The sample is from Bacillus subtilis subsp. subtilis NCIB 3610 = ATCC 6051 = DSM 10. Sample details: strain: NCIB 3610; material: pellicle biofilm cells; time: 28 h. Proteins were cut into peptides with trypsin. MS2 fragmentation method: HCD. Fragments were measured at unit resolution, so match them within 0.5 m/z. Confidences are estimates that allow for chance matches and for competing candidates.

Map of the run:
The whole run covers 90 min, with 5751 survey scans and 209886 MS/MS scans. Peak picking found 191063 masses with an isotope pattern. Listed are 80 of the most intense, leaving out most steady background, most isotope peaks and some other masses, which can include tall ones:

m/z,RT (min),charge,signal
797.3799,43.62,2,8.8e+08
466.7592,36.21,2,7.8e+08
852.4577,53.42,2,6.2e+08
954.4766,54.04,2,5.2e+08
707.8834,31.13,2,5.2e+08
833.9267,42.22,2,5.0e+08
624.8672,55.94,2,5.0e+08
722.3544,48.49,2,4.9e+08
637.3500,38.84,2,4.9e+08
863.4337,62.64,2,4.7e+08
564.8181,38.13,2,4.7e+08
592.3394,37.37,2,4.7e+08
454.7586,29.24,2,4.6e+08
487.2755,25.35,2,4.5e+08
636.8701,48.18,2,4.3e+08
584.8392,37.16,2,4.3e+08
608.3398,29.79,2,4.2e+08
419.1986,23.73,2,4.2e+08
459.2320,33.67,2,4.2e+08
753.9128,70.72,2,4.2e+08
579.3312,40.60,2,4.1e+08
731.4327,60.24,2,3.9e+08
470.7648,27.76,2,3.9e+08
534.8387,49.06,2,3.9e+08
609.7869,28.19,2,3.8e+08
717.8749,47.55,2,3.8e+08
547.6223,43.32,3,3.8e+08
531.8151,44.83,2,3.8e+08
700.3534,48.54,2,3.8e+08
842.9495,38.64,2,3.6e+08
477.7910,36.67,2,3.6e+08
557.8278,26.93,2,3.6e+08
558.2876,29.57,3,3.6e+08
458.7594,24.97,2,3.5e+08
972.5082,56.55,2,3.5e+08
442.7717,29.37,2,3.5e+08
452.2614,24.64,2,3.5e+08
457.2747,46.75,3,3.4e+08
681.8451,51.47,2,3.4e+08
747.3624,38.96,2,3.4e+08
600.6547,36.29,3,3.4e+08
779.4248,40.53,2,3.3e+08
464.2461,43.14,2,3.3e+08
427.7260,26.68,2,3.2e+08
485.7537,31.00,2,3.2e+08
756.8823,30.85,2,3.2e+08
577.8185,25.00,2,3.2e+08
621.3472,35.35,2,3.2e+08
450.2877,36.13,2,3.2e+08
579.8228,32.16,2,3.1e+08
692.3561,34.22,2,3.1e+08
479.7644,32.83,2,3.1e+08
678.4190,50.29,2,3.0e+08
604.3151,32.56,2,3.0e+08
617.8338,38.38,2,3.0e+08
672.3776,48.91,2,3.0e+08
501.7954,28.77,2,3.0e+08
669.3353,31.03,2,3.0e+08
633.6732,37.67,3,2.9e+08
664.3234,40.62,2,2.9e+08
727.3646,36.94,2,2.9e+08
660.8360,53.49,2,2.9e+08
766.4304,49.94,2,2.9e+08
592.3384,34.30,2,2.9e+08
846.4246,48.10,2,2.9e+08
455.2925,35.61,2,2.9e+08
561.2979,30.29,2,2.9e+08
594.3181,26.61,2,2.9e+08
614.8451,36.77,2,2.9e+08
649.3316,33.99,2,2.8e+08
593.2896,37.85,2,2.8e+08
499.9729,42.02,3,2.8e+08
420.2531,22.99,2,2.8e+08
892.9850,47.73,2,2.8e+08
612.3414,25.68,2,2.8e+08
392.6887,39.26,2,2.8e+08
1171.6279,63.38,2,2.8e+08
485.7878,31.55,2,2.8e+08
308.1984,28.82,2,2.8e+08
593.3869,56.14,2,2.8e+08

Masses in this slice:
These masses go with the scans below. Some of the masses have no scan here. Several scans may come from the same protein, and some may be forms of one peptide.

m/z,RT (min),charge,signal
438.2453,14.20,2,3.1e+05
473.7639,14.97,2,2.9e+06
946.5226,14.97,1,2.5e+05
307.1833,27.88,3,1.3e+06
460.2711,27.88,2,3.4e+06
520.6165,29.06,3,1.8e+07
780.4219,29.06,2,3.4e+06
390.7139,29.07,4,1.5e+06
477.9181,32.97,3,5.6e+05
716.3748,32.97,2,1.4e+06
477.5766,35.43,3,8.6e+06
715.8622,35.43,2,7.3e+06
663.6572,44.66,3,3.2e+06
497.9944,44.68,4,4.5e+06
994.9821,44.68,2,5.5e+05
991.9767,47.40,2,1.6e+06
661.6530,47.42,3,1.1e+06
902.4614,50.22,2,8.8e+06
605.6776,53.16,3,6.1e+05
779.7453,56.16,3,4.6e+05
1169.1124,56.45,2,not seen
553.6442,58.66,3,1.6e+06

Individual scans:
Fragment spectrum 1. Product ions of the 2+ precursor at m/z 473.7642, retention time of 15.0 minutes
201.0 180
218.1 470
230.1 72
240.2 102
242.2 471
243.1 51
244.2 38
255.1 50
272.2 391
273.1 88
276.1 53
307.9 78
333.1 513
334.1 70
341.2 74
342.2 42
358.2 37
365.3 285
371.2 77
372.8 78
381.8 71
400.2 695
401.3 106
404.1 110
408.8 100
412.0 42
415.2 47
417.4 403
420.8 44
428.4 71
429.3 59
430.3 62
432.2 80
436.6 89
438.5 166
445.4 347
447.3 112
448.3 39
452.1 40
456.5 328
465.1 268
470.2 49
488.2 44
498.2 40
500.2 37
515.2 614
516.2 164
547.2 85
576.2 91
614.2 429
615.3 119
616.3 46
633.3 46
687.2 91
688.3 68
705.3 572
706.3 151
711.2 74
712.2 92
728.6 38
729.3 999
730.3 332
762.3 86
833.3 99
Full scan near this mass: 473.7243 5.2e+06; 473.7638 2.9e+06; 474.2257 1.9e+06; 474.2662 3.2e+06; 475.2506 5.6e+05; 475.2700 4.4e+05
What it could be: {"LKEETQKA": "99%"}
Source protein: 4-hydroxy-3-methylbut-2-en-1-yl diphosphate synthase (flavodoxin) (ispG, P54482)
Fragment matches: [(201.0, "y(2)-17"), (218.1, "y(2)"), (242.2, "b(2)"), (365.3, "b(6)^2+"), (371.2, "b(3)"), (417.4, "y(7)^2+"), (430.3, "y(4)-17"), (447.3, "y(4)"), (448.3, "y(4) 13C"), (500.2, "b(4)"), (576.2, "y(5)"), (687.2, "y(6)-18"), (705.3, "y(6)"), (706.3, "y(6) 13C"), (712.2, "b(6)-17"), (729.3, "b(6)"), (730.3, "b(6) 13C"), (833.3, "y(7)")]

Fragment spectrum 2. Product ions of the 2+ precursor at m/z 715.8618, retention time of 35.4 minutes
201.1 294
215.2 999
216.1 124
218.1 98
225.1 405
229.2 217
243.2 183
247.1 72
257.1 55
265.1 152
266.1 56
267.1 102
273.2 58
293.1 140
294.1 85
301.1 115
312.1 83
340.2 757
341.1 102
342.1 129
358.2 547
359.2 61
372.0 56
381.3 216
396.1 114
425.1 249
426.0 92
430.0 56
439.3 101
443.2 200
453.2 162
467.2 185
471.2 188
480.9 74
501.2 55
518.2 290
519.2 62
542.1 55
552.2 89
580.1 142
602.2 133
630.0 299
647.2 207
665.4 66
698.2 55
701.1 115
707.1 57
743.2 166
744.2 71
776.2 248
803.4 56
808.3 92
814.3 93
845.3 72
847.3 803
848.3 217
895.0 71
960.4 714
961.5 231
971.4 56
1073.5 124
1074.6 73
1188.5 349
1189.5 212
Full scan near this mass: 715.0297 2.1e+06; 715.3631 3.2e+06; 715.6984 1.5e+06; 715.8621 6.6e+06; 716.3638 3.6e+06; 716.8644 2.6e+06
What it could be: {"EIDILAEEHYAK": "99%"}
Source protein: 4-hydroxy-3-methylbut-2-en-1-yl diphosphate synthase (flavodoxin) (ispG, P54482)
Fragment matches: [(201.1, "y(2)-17"), (215.2, "a(2)"), (218.1, "y(2)"), (225.1, "b(2)-18"), (243.2, "b(2)"), (340.2, "b(3)-18"), (358.2, "b(3)"), (359.2, "b(3) 13C"), (381.3, "y(3)"), (443.2, "a(4)"), (453.2, "b(4)-18"), (471.2, "b(4)"), (480.9, "y(8)^2+"), (501.2, "y(4)-17"), (518.2, "y(4)"), (519.2, "y(4) 13C"), (647.2, "y(5)"), (776.2, "y(6)"), (847.3, "y(7)"), (848.3, "y(7) 13C"), (960.4, "y(8)"), (961.5, "y(8) 13C"), (1073.5, "y(9)"), (1074.6, "y(9) 13C"), (1188.5, "y(10)"), (1189.5, "y(10) 13C")]

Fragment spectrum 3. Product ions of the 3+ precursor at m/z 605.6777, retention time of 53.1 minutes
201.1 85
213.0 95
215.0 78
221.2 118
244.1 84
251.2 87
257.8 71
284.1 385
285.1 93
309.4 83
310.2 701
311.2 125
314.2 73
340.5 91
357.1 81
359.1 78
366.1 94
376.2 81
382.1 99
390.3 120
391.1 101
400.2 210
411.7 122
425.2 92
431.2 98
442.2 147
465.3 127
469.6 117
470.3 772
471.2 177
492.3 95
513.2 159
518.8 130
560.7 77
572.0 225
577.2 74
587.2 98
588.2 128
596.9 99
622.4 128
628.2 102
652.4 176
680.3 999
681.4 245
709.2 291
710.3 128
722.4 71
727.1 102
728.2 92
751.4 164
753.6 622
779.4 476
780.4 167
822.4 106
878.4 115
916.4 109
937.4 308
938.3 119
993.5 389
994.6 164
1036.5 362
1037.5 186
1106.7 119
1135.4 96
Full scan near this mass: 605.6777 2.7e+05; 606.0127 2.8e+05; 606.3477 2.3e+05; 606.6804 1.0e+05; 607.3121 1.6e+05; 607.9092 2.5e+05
What it could be: {"RISIPLVVDIHFDYK": "99%"}
Source protein: 4-hydroxy-3-methylbut-2-en-1-yl diphosphate synthase (flavodoxin) (ispG, P54482)
Fragment matches: [(284.1, "b(5)^2+"), (310.2, "y(2)"), (357.1, "b(3)"), (390.3, "b(7)^2+"), (411.7, "y(6)^2+"), (425.2, "y(3)"), (442.2, "a(4)"), (469.6, "y(7)^2+"), (470.3, "b(4)"), (471.2, "b(4) 13C"), (518.8, "y(8)^2+"), (622.4, "b(11)^2+"), (652.4, "a(6)"), (680.3, "b(6)"), (681.4, "b(6) 13C"), (709.2, "y(5)"), (710.3, "y(5) 13C"), (753.6, "b(13)^2+"), (779.4, "b(7)"), (780.4, "b(7) 13C"), (822.4, "y(6)"), (937.4, "y(7)"), (938.3, "y(7) 13C"), (993.5, "b(9)"), (994.6, "b(9) 13C"), (1036.5, "y(8)"), (1037.5, "y(8) 13C"), (1106.7, "b(10)"), (1135.4, "y(9)")]

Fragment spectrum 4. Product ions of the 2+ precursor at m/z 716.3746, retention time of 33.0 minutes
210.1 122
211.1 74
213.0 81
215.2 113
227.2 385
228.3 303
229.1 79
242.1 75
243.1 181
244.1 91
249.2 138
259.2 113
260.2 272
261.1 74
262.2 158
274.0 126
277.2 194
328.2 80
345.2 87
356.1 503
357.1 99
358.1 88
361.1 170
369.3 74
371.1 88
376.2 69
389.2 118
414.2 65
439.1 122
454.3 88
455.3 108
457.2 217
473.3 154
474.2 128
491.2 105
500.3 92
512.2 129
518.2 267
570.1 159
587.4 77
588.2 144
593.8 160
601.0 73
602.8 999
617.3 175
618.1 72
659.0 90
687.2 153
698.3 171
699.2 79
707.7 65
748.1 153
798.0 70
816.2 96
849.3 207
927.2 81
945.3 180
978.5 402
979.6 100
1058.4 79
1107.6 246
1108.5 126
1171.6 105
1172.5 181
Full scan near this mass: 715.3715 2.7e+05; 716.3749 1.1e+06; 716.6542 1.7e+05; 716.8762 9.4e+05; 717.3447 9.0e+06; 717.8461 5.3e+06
What it could be: {"KVPEETMVEELK": "99%"}
Source protein: 4-hydroxy-3-methylbut-2-en-1-yl diphosphate synthase (flavodoxin) (ispG, P54482)
Fragment matches: [(210.1, "b(2)-18"), (242.1, "y(2)-18"), (243.1, "y(2)-17"), (260.2, "y(2)"), (371.1, "y(3)-18"), (389.2, "y(3)"), (454.3, "b(4)"), (500.3, "y(4)-18"), (518.2, "y(4)"), (602.8, "y(10)^2+"), (617.3, "y(5)"), (618.1, "y(5) 13C"), (748.1, "y(6)"), (849.3, "y(7)"), (978.5, "y(8)"), (979.6, "y(8) 13C"), (1107.6, "y(9)"), (1108.5, "y(9) 13C"), (1172.5, "b(10)")]

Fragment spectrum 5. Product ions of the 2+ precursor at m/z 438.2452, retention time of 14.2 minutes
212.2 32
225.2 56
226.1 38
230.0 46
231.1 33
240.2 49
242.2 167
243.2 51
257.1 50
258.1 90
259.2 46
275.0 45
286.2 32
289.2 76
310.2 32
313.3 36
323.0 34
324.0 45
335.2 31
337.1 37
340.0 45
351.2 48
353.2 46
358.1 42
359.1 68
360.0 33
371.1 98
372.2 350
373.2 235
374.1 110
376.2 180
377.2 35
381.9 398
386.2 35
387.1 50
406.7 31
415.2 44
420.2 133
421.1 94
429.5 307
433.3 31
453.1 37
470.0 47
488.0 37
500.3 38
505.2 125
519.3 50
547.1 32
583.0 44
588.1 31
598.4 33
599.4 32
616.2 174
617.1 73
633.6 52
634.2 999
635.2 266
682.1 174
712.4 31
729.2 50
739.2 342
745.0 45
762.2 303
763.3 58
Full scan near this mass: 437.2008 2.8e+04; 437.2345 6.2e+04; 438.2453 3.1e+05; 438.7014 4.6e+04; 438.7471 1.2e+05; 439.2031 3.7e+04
Compared with scan 1, this peptide measures about 71.04 Da lighter. Recurring here: that scan's b(2), b(3), b(4) and b(6). Moved by the same mass, divided by the ion's charge: that scan's y(4) to 376.2 (y(3) here), y(5) to 505.2 (y(4) here), y(6) to 634.2 (y(5) here), y(7) to 762.2 (y(6) here), y(7)^2+ to 381.9 (y(6)^2+ here).
What it could be: {"LKEETQK": "99%"}
Source protein: 4-hydroxy-3-methylbut-2-en-1-yl diphosphate synthase (flavodoxin) (ispG, P54482)
Fragment matches: [(225.2, "b(2)-17"), (242.2, "b(2)"), (257.1, "y(2)-18"), (258.1, "y(2)-17"), (353.2, "b(3)-18"), (371.1, "b(3)"), (376.2, "y(3)"), (377.2, "y(3) 13C"), (381.9, "y(6)^2+"), (429.5, "parent-18^2+"), (500.3, "b(4)"), (505.2, "y(4)"), (616.2, "y(5)-18"), (617.1, "y(5)-18 13C"), (634.2, "y(5)"), (635.2, "y(5) 13C"), (729.2, "b(6)"), (762.2, "y(6)"), (763.3, "y(6) 13C")]

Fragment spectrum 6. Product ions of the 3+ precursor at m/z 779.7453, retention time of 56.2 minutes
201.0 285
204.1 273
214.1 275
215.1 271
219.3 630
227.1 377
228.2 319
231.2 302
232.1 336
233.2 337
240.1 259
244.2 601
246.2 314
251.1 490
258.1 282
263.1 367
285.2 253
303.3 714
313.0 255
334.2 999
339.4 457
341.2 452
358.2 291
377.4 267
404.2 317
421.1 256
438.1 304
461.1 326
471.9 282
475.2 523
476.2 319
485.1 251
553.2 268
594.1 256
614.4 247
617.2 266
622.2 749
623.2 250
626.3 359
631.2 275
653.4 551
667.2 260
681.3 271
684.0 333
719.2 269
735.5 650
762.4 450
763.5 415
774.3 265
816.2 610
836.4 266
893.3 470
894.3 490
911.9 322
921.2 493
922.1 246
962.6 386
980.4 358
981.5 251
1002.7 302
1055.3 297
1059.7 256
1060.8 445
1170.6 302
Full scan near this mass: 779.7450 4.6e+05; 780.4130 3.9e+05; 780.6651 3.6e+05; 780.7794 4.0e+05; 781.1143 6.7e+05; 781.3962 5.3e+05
What it could be: {"AFDYPLHLGITESGTLFAGTVK": "99%"}
Source protein: 4-hydroxy-3-methylbut-2-en-1-yl diphosphate synthase (flavodoxin) (ispG, P54482)
Fragment matches: [(201.0, "b(2)-18"), (246.2, "y(2)"), (334.2, "b(3)"), (404.2, "y(4)"), (475.2, "y(5)"), (594.1, "b(5)"), (622.2, "y(6)"), (623.2, "y(6) 13C"), (735.5, "y(7)"), (816.2, "y(16)^2+"), (836.4, "y(8)"), (893.3, "y(9)"), (921.2, "y(18)^2+"), (980.4, "y(10)"), (981.5, "y(10) 13C"), (1002.7, "y(19)^2+")]

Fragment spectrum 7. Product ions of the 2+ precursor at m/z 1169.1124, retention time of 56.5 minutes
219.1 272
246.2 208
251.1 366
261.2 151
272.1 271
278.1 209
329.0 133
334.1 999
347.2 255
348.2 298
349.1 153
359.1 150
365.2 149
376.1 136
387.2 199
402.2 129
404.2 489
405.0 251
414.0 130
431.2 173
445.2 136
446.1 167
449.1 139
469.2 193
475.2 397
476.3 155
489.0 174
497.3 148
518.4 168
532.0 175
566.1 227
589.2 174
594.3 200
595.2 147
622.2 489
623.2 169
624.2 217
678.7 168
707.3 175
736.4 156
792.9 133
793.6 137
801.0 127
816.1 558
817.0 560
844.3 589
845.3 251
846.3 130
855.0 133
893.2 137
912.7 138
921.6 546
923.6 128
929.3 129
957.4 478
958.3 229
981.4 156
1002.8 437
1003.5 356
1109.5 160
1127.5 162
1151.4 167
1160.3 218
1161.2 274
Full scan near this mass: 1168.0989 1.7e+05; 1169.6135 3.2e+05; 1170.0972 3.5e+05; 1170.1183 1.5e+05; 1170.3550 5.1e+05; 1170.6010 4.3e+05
The same neutral mass as scan 6, in a different charge state and at about the same time. Recurring here: scan 6's b(3), b(5), y(2), y(4), y(5), y(6), y(16)^2+ and y(19)^2+.
What it could be: {"AFDYPLHLGITESGTLFAGTVK": "99%"}
Source protein: 4-hydroxy-3-methylbut-2-en-1-yl diphosphate synthase (flavodoxin) (ispG, P54482)
Fragment matches: [(219.1, "b(2)"), (246.2, "y(2)"), (334.1, "b(3)"), (347.2, "y(3)"), (387.2, "y(4)-17"), (404.2, "y(4)"), (469.2, "a(4)"), (475.2, "y(5)"), (476.3, "y(5) 13C"), (497.3, "b(4)"), (594.3, "b(5)"), (622.2, "y(6)"), (623.2, "y(6) 13C"), (707.3, "b(6)"), (816.1, "y(16)^2+"), (844.3, "b(7)"), (845.3, "b(7) 13C"), (957.4, "b(8)"), (958.3, "b(8) 13C"), (1002.8, "y(19)^2+"), (1109.5, "y(11) or b(10)-18"), (1127.5, "b(10)"), (1160.3, "parent-18^2+")]

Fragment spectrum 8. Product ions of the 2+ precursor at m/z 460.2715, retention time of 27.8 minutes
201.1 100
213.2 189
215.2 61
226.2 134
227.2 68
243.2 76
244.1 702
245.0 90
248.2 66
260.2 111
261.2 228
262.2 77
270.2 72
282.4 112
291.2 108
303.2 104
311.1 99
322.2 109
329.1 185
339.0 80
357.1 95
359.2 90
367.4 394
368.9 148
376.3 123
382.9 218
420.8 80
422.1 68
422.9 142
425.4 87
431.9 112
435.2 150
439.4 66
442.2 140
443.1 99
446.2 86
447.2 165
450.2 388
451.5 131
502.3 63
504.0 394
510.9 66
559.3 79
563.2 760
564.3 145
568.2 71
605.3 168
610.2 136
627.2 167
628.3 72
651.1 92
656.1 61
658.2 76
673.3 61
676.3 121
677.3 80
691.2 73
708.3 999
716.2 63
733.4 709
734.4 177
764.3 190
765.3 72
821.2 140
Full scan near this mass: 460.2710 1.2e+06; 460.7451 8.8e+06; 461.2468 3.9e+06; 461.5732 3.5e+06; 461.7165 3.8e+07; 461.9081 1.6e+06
What it could be: {"GEGLLFRK": "99%"}
Source protein: 4-hydroxy-3-methylbut-2-en-1-yl diphosphate synthase (flavodoxin) (ispG, P54482)
Fragment matches: [(244.1, "b(3)"), (303.2, "y(2)"), (339.0, "b(4)-18 or y(5)^2+"), (357.1, "b(4)"), (367.4, "y(6)^2+"), (431.9, "y(7)^2+"), (450.2, "y(3)"), (451.5, "parent-18^2+"), (563.2, "y(4)"), (564.3, "y(4) 13C"), (676.3, "y(5)"), (733.4, "y(6)"), (734.4, "y(6) 13C")]

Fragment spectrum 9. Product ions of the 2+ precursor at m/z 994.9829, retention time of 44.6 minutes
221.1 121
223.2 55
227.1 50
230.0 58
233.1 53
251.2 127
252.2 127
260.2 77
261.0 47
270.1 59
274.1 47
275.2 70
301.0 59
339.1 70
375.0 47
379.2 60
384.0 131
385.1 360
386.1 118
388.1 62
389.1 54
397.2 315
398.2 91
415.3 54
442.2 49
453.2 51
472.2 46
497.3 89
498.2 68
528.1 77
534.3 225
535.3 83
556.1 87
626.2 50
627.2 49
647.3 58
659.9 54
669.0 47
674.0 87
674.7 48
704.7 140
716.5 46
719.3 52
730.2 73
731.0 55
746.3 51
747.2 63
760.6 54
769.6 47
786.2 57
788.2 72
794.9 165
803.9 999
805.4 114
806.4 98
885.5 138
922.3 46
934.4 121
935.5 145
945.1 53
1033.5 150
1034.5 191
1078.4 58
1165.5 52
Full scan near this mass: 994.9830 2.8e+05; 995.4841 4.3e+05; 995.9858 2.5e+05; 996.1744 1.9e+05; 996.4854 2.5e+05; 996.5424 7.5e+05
What it could be: {"YGYPTADGMVESALHHIK": "99%"}
Source protein: 4-hydroxy-3-methylbut-2-en-1-yl diphosphate synthase (flavodoxin) (ispG, P54482)
Fragment matches: [(221.1, "b(2)"), (260.2, "y(2)"), (379.2, "y(3)-18"), (384.0, "b(3)"), (397.2, "y(3)"), (398.2, "y(3) 13C"), (453.2, "a(4)"), (534.3, "y(4)"), (535.3, "y(4) 13C"), (647.3, "y(5)"), (669.0, "y(12)^2+"), (704.7, "y(13)^2+"), (803.9, "y(15)^2+"), (805.4, "y(7)"), (934.4, "y(8)"), (1033.5, "y(9)")]

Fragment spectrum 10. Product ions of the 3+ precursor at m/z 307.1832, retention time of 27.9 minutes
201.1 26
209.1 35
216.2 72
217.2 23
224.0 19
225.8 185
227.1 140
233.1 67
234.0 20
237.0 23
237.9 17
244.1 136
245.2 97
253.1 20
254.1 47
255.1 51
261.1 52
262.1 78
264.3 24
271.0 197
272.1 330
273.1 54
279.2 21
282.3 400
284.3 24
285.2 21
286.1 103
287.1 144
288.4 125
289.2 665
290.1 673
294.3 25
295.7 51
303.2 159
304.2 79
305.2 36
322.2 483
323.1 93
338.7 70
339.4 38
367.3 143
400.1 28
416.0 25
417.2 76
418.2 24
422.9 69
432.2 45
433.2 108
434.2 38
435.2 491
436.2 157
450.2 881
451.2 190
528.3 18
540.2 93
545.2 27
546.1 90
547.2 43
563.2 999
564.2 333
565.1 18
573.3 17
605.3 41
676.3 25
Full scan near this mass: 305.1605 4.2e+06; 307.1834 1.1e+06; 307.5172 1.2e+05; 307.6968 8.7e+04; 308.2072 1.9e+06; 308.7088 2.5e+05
The same neutral mass as scan 8, at another charge and at about the same time. Shared peaks include scan 8's b(3), y(2), y(3), y(4), y(5) and y(6)^2+.
What it could be: {"GEGLLFRK": "99%"}
Source protein: 4-hydroxy-3-methylbut-2-en-1-yl diphosphate synthase (flavodoxin) (ispG, P54482)
Fragment matches: [(225.8, "y(3)^2+"), (244.1, "b(3)"), (282.3, "y(4)^2+"), (286.1, "y(2)-17"), (288.4, "y(7)^3+"), (303.2, "y(2)"), (338.7, "y(5)^2+"), (367.3, "y(6)^2+"), (433.2, "y(3)-17"), (434.2, "y(3)-17 13C"), (450.2, "y(3)"), (451.2, "y(3) 13C"), (563.2, "y(4)"), (564.2, "y(4) 13C"), (676.3, "y(5)")]

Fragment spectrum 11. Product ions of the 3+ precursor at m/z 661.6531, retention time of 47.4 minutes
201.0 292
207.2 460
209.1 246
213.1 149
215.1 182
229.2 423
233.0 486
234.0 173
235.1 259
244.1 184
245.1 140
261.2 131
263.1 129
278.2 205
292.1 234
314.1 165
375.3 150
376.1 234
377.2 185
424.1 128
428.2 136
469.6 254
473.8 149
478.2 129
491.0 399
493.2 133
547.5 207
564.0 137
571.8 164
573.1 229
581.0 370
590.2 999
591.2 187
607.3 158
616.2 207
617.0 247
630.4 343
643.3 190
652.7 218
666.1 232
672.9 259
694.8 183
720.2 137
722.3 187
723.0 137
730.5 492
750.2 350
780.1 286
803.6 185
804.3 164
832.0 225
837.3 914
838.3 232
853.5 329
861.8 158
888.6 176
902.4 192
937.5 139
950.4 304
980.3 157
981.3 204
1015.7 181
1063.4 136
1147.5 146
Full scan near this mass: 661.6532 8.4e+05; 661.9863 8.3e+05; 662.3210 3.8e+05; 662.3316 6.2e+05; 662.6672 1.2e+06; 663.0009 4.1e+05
What it could be: {"SFGLASNAATLISC[Carbamidomethyl]PTC[Carbamidomethyl]GR": "90%"}
Source protein: 4-hydroxy-3-methylbut-2-en-1-yl diphosphate synthase (flavodoxin) (ispG, P54482)
Fragment matches: [(207.2, "a(2)"), (235.1, "b(2)"), (292.1, "b(3)"), (493.2, "y(4)"), (590.2, "y(5)"), (591.2, "y(5) 13C"), (750.2, "y(6)"), (837.3, "y(7)"), (838.3, "y(7) 13C"), (902.4, "b(10)-18"), (950.4, "y(8)"), (1147.5, "y(10)-17")]

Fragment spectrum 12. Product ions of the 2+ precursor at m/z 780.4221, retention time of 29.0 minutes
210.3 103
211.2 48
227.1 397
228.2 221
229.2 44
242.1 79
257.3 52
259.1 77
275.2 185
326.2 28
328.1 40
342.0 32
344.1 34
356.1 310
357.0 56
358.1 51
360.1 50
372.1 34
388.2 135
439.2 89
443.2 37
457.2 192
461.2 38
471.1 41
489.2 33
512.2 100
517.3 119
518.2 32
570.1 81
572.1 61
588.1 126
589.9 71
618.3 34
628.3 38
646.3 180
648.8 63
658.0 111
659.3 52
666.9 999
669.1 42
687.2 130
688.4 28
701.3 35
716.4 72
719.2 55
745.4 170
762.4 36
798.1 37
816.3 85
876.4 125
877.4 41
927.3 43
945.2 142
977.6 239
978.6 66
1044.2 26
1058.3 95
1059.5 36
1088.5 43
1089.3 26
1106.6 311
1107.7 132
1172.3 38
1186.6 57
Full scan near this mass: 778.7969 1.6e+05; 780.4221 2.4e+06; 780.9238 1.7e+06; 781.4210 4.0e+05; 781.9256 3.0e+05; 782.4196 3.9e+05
Relative to scan 4, this peptide measures about 128.10 Da heavier. Shifted by that mass: that scan's y(2) to 388.2 (y(3) here), y(3) to 517.3 (y(4) here), y(4) to 646.3 (y(5) here), y(5) to 745.4 (y(6) here), y(6) to 876.4 (y(7) here).
What it could be: {"KVPEETMVEELKK": "99%"}
Source protein: 4-hydroxy-3-methylbut-2-en-1-yl diphosphate synthase (flavodoxin) (ispG, P54482)
Fragment matches: [(275.2, "y(2)"), (388.2, "y(3)"), (439.2, "y(7)^2+"), (517.3, "y(4)"), (518.2, "y(4) 13C"), (618.3, "y(10)^2+"), (628.3, "y(5)-18"), (646.3, "y(5)"), (658.0, "y(11)-18^2+"), (666.9, "y(11)^2+"), (716.4, "y(12)^2+"), (745.4, "y(6)"), (876.4, "y(7)"), (877.4, "y(7) 13C"), (977.6, "y(8)"), (978.6, "y(8) 13C"), (1088.5, "y(9)-18"), (1089.3, "y(9)-18 13C"), (1106.6, "y(9)"), (1107.7, "y(9) 13C")]

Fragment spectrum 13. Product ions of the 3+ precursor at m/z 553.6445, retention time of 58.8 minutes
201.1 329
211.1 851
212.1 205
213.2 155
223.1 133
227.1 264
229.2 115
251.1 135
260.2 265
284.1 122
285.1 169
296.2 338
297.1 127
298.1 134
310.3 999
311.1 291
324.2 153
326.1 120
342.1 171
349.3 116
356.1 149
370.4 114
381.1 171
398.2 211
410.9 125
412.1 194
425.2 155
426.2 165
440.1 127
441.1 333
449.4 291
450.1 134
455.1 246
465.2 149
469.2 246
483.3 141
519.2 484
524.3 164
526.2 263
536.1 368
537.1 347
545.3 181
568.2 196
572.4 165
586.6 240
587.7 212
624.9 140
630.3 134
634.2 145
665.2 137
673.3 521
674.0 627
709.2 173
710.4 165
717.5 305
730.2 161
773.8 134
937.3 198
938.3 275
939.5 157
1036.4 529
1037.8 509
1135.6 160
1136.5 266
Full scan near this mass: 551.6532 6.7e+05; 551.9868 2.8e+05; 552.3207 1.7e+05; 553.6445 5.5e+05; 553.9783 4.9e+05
Against scan 3, this peptide measures about 156.10 Da lighter. Recurring here: scan 3's y(2), y(3), y(5), y(7), y(7)^2+, y(8), y(8)^2+ and y(9). Moved by the same mass: that scan's b(3) to 201.1 (b(2) here), b(6) to 524.3 (b(5) here).
What it could be: {"ISIPLVVDIHFDYK": "99%"}
Source protein: 4-hydroxy-3-methylbut-2-en-1-yl diphosphate synthase (flavodoxin) (ispG, P54482)
Fragment matches: [(201.1, "b(2)"), (296.2, "b(3)-18"), (310.3, "y(2)"), (425.2, "y(3)"), (449.4, "y(11)^3+"), (469.2, "y(7)^2+"), (519.2, "y(8)^2+"), (524.3, "b(5)"), (568.2, "y(9)^2+"), (572.4, "y(4)"), (624.9, "y(10)^2+"), (673.3, "y(11)^2+"), (709.2, "y(5)"), (730.2, "y(12)^2+"), (773.8, "y(13)^2+"), (937.3, "y(7)"), (1036.4, "y(8)"), (1135.6, "y(9)")]

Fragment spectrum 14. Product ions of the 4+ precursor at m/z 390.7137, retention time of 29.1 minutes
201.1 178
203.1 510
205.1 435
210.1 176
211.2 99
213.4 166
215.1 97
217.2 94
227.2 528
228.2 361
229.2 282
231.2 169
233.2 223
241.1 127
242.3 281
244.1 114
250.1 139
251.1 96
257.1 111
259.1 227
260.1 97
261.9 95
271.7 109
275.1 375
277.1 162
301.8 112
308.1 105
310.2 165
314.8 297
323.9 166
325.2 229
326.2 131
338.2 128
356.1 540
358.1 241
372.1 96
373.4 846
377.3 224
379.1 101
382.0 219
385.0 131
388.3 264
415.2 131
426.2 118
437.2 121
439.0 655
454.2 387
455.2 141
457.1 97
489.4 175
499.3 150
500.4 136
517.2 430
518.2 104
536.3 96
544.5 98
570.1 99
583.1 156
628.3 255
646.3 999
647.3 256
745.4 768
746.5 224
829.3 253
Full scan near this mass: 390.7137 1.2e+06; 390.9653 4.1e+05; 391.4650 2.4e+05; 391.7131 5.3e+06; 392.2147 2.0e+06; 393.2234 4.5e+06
The same neutral mass as scan 12, in a different charge state and at about the same time. The peaks in common include scan 12's y(2), y(3), y(4), y(5), y(6) and y(7)^2+.
What it could be: {"KVPEETMVEELKK": "99%"}
Source protein: 4-hydroxy-3-methylbut-2-en-1-yl diphosphate synthase (flavodoxin) (ispG, P54482)
Fragment matches: [(210.1, "b(2)-18"), (257.1, "y(2)-18"), (275.1, "y(2)"), (308.1, "b(3)-17"), (325.2, "b(3)"), (373.4, "y(6)^2+"), (388.3, "y(3)"), (426.2, "a(4)"), (437.2, "b(4)-17"), (439.0, "y(7)^2+"), (454.2, "b(4)"), (455.2, "b(4) 13C"), (489.4, "y(8)^2+"), (499.3, "y(4)-18"), (517.2, "y(4)"), (518.2, "y(4) 13C"), (628.3, "y(5)-18"), (646.3, "y(5)"), (647.3, "y(5) 13C"), (745.4, "y(6)"), (746.5, "y(6) 13C")]

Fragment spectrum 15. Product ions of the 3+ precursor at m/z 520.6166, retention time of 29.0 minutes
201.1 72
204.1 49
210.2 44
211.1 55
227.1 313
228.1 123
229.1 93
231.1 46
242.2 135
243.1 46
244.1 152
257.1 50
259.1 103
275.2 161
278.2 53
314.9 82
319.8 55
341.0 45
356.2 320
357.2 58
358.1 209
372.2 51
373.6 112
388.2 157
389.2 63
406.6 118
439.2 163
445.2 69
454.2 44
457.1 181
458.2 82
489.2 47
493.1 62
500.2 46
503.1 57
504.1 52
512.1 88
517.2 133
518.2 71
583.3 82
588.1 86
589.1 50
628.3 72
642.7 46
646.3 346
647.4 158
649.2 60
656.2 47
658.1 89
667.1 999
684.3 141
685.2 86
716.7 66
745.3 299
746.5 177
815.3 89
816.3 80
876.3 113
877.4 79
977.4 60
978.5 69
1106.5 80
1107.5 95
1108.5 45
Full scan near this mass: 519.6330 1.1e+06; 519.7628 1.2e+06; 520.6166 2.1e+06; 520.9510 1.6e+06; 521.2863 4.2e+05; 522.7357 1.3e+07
Same neutral mass as scan 12, in a different charge state and at about the same time. Recurring here: scan 12's y(3), y(4), y(5), y(6), y(7), y(8), y(9) and y(11)^2+.
What it could be: {"KVPEETMVEELKK": "99%"}
Source protein: 4-hydroxy-3-methylbut-2-en-1-yl diphosphate synthase (flavodoxin) (ispG, P54482)
Fragment matches: [(210.2, "b(2)-18"), (211.1, "b(2)-17"), (257.1, "y(2)-18"), (259.1, "y(4)^2+"), (275.2, "y(2)"), (373.6, "y(6)^2+"), (388.2, "y(3)"), (439.2, "y(7)^2+ or y(11)-18^3+"), (454.2, "b(4)"), (489.2, "y(8)^2+"), (500.2, "y(4)-17"), (517.2, "y(4)"), (583.3, "b(5)"), (628.3, "y(5)-18"), (646.3, "y(5)"), (647.4, "y(5) 13C"), (667.1, "y(11)^2+"), (684.3, "b(6)"), (745.3, "y(6)"), (746.5, "y(6) 13C"), (815.3, "b(7)"), (876.3, "y(7)"), (877.4, "y(7) 13C"), (977.4, "y(8)"), (1106.5, "y(9)")]

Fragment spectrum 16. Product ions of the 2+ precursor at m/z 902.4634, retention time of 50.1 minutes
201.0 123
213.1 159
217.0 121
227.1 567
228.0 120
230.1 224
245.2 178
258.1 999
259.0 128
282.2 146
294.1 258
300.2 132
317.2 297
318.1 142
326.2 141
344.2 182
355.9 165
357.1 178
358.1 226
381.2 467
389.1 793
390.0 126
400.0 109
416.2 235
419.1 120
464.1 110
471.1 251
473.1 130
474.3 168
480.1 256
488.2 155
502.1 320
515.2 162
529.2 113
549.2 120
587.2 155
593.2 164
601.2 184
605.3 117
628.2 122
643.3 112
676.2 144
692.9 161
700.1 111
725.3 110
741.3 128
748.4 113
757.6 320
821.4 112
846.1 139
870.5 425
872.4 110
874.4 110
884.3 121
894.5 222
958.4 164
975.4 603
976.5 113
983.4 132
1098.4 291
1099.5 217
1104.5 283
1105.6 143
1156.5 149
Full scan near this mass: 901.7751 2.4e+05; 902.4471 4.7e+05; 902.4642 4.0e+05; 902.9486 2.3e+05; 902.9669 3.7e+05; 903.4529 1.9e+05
What it could be: {"ILEDLDFHDIIVSM[Oxidation]K": "99%"}
Source protein: 4-hydroxy-3-methylbut-2-en-1-yl diphosphate synthase (flavodoxin) (ispG, P54482)
Fragment matches: [(227.1, "b(2)"), (294.1, "y(2)"), (381.2, "y(3)"), (471.1, "b(4)"), (480.1, "y(4)"), (593.2, "y(5)"), (821.4, "y(7)"), (846.1, "y(14)^2+ or b(7)"), (958.4, "y(8)"), (983.4, "b(8)"), (1098.4, "b(9)"), (1099.5, "b(9) 13C")]

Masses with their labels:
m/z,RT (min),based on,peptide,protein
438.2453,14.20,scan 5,LKEETQK,ispG
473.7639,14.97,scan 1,LKEETQKA,ispG
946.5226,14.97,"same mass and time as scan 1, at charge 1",LKEETQKA,ispG
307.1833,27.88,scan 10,GEGLLFRK,ispG
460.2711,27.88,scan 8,GEGLLFRK,ispG
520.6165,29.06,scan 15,KVPEETMVEELKK,ispG
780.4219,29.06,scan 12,KVPEETMVEELKK,ispG
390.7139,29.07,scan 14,KVPEETMVEELKK,ispG
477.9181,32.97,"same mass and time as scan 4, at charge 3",KVPEETMVEELK,ispG
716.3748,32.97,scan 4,KVPEETMVEELK,ispG
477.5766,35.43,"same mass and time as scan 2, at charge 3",EIDILAEEHYAK,ispG
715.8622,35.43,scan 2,EIDILAEEHYAK,ispG
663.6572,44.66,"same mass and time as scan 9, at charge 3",YGYPTADGMVESALHHIK,ispG
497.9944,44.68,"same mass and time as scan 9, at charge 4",YGYPTADGMVESALHHIK,ispG
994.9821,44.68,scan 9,YGYPTADGMVESALHHIK,ispG
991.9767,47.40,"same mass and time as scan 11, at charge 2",SFGLASNAATLISC[Carbamidomethyl]PTC[Carbamidomethyl]GR,ispG
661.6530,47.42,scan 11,SFGLASNAATLISC[Carbamidomethyl]PTC[Carbamidomethyl]GR,ispG
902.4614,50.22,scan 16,ILEDLDFHDIIVSM[Oxidation]K,ispG
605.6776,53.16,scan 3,RISIPLVVDIHFDYK,ispG
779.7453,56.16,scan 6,AFDYPLHLGITESGTLFAGTVK,ispG
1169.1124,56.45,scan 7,AFDYPLHLGITESGTLFAGTVK,ispG
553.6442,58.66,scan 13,ISIPLVVDIHFDYK,ispG

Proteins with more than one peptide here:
- Scans 1, 2, 3, 4, 5, 6, 7, 8, 9, 10, 11, 12, 13, 14, 15 and 16: 12 peptides of 4-hydroxy-3-methylbut-2-en-1-yl diphosphate synthase (flavodoxin) (ispG, P54482). These scans cover residues 78-92, 149-181, 198-219, 257-275, 325-332, 338-362 and 370-377 of its 377 residues.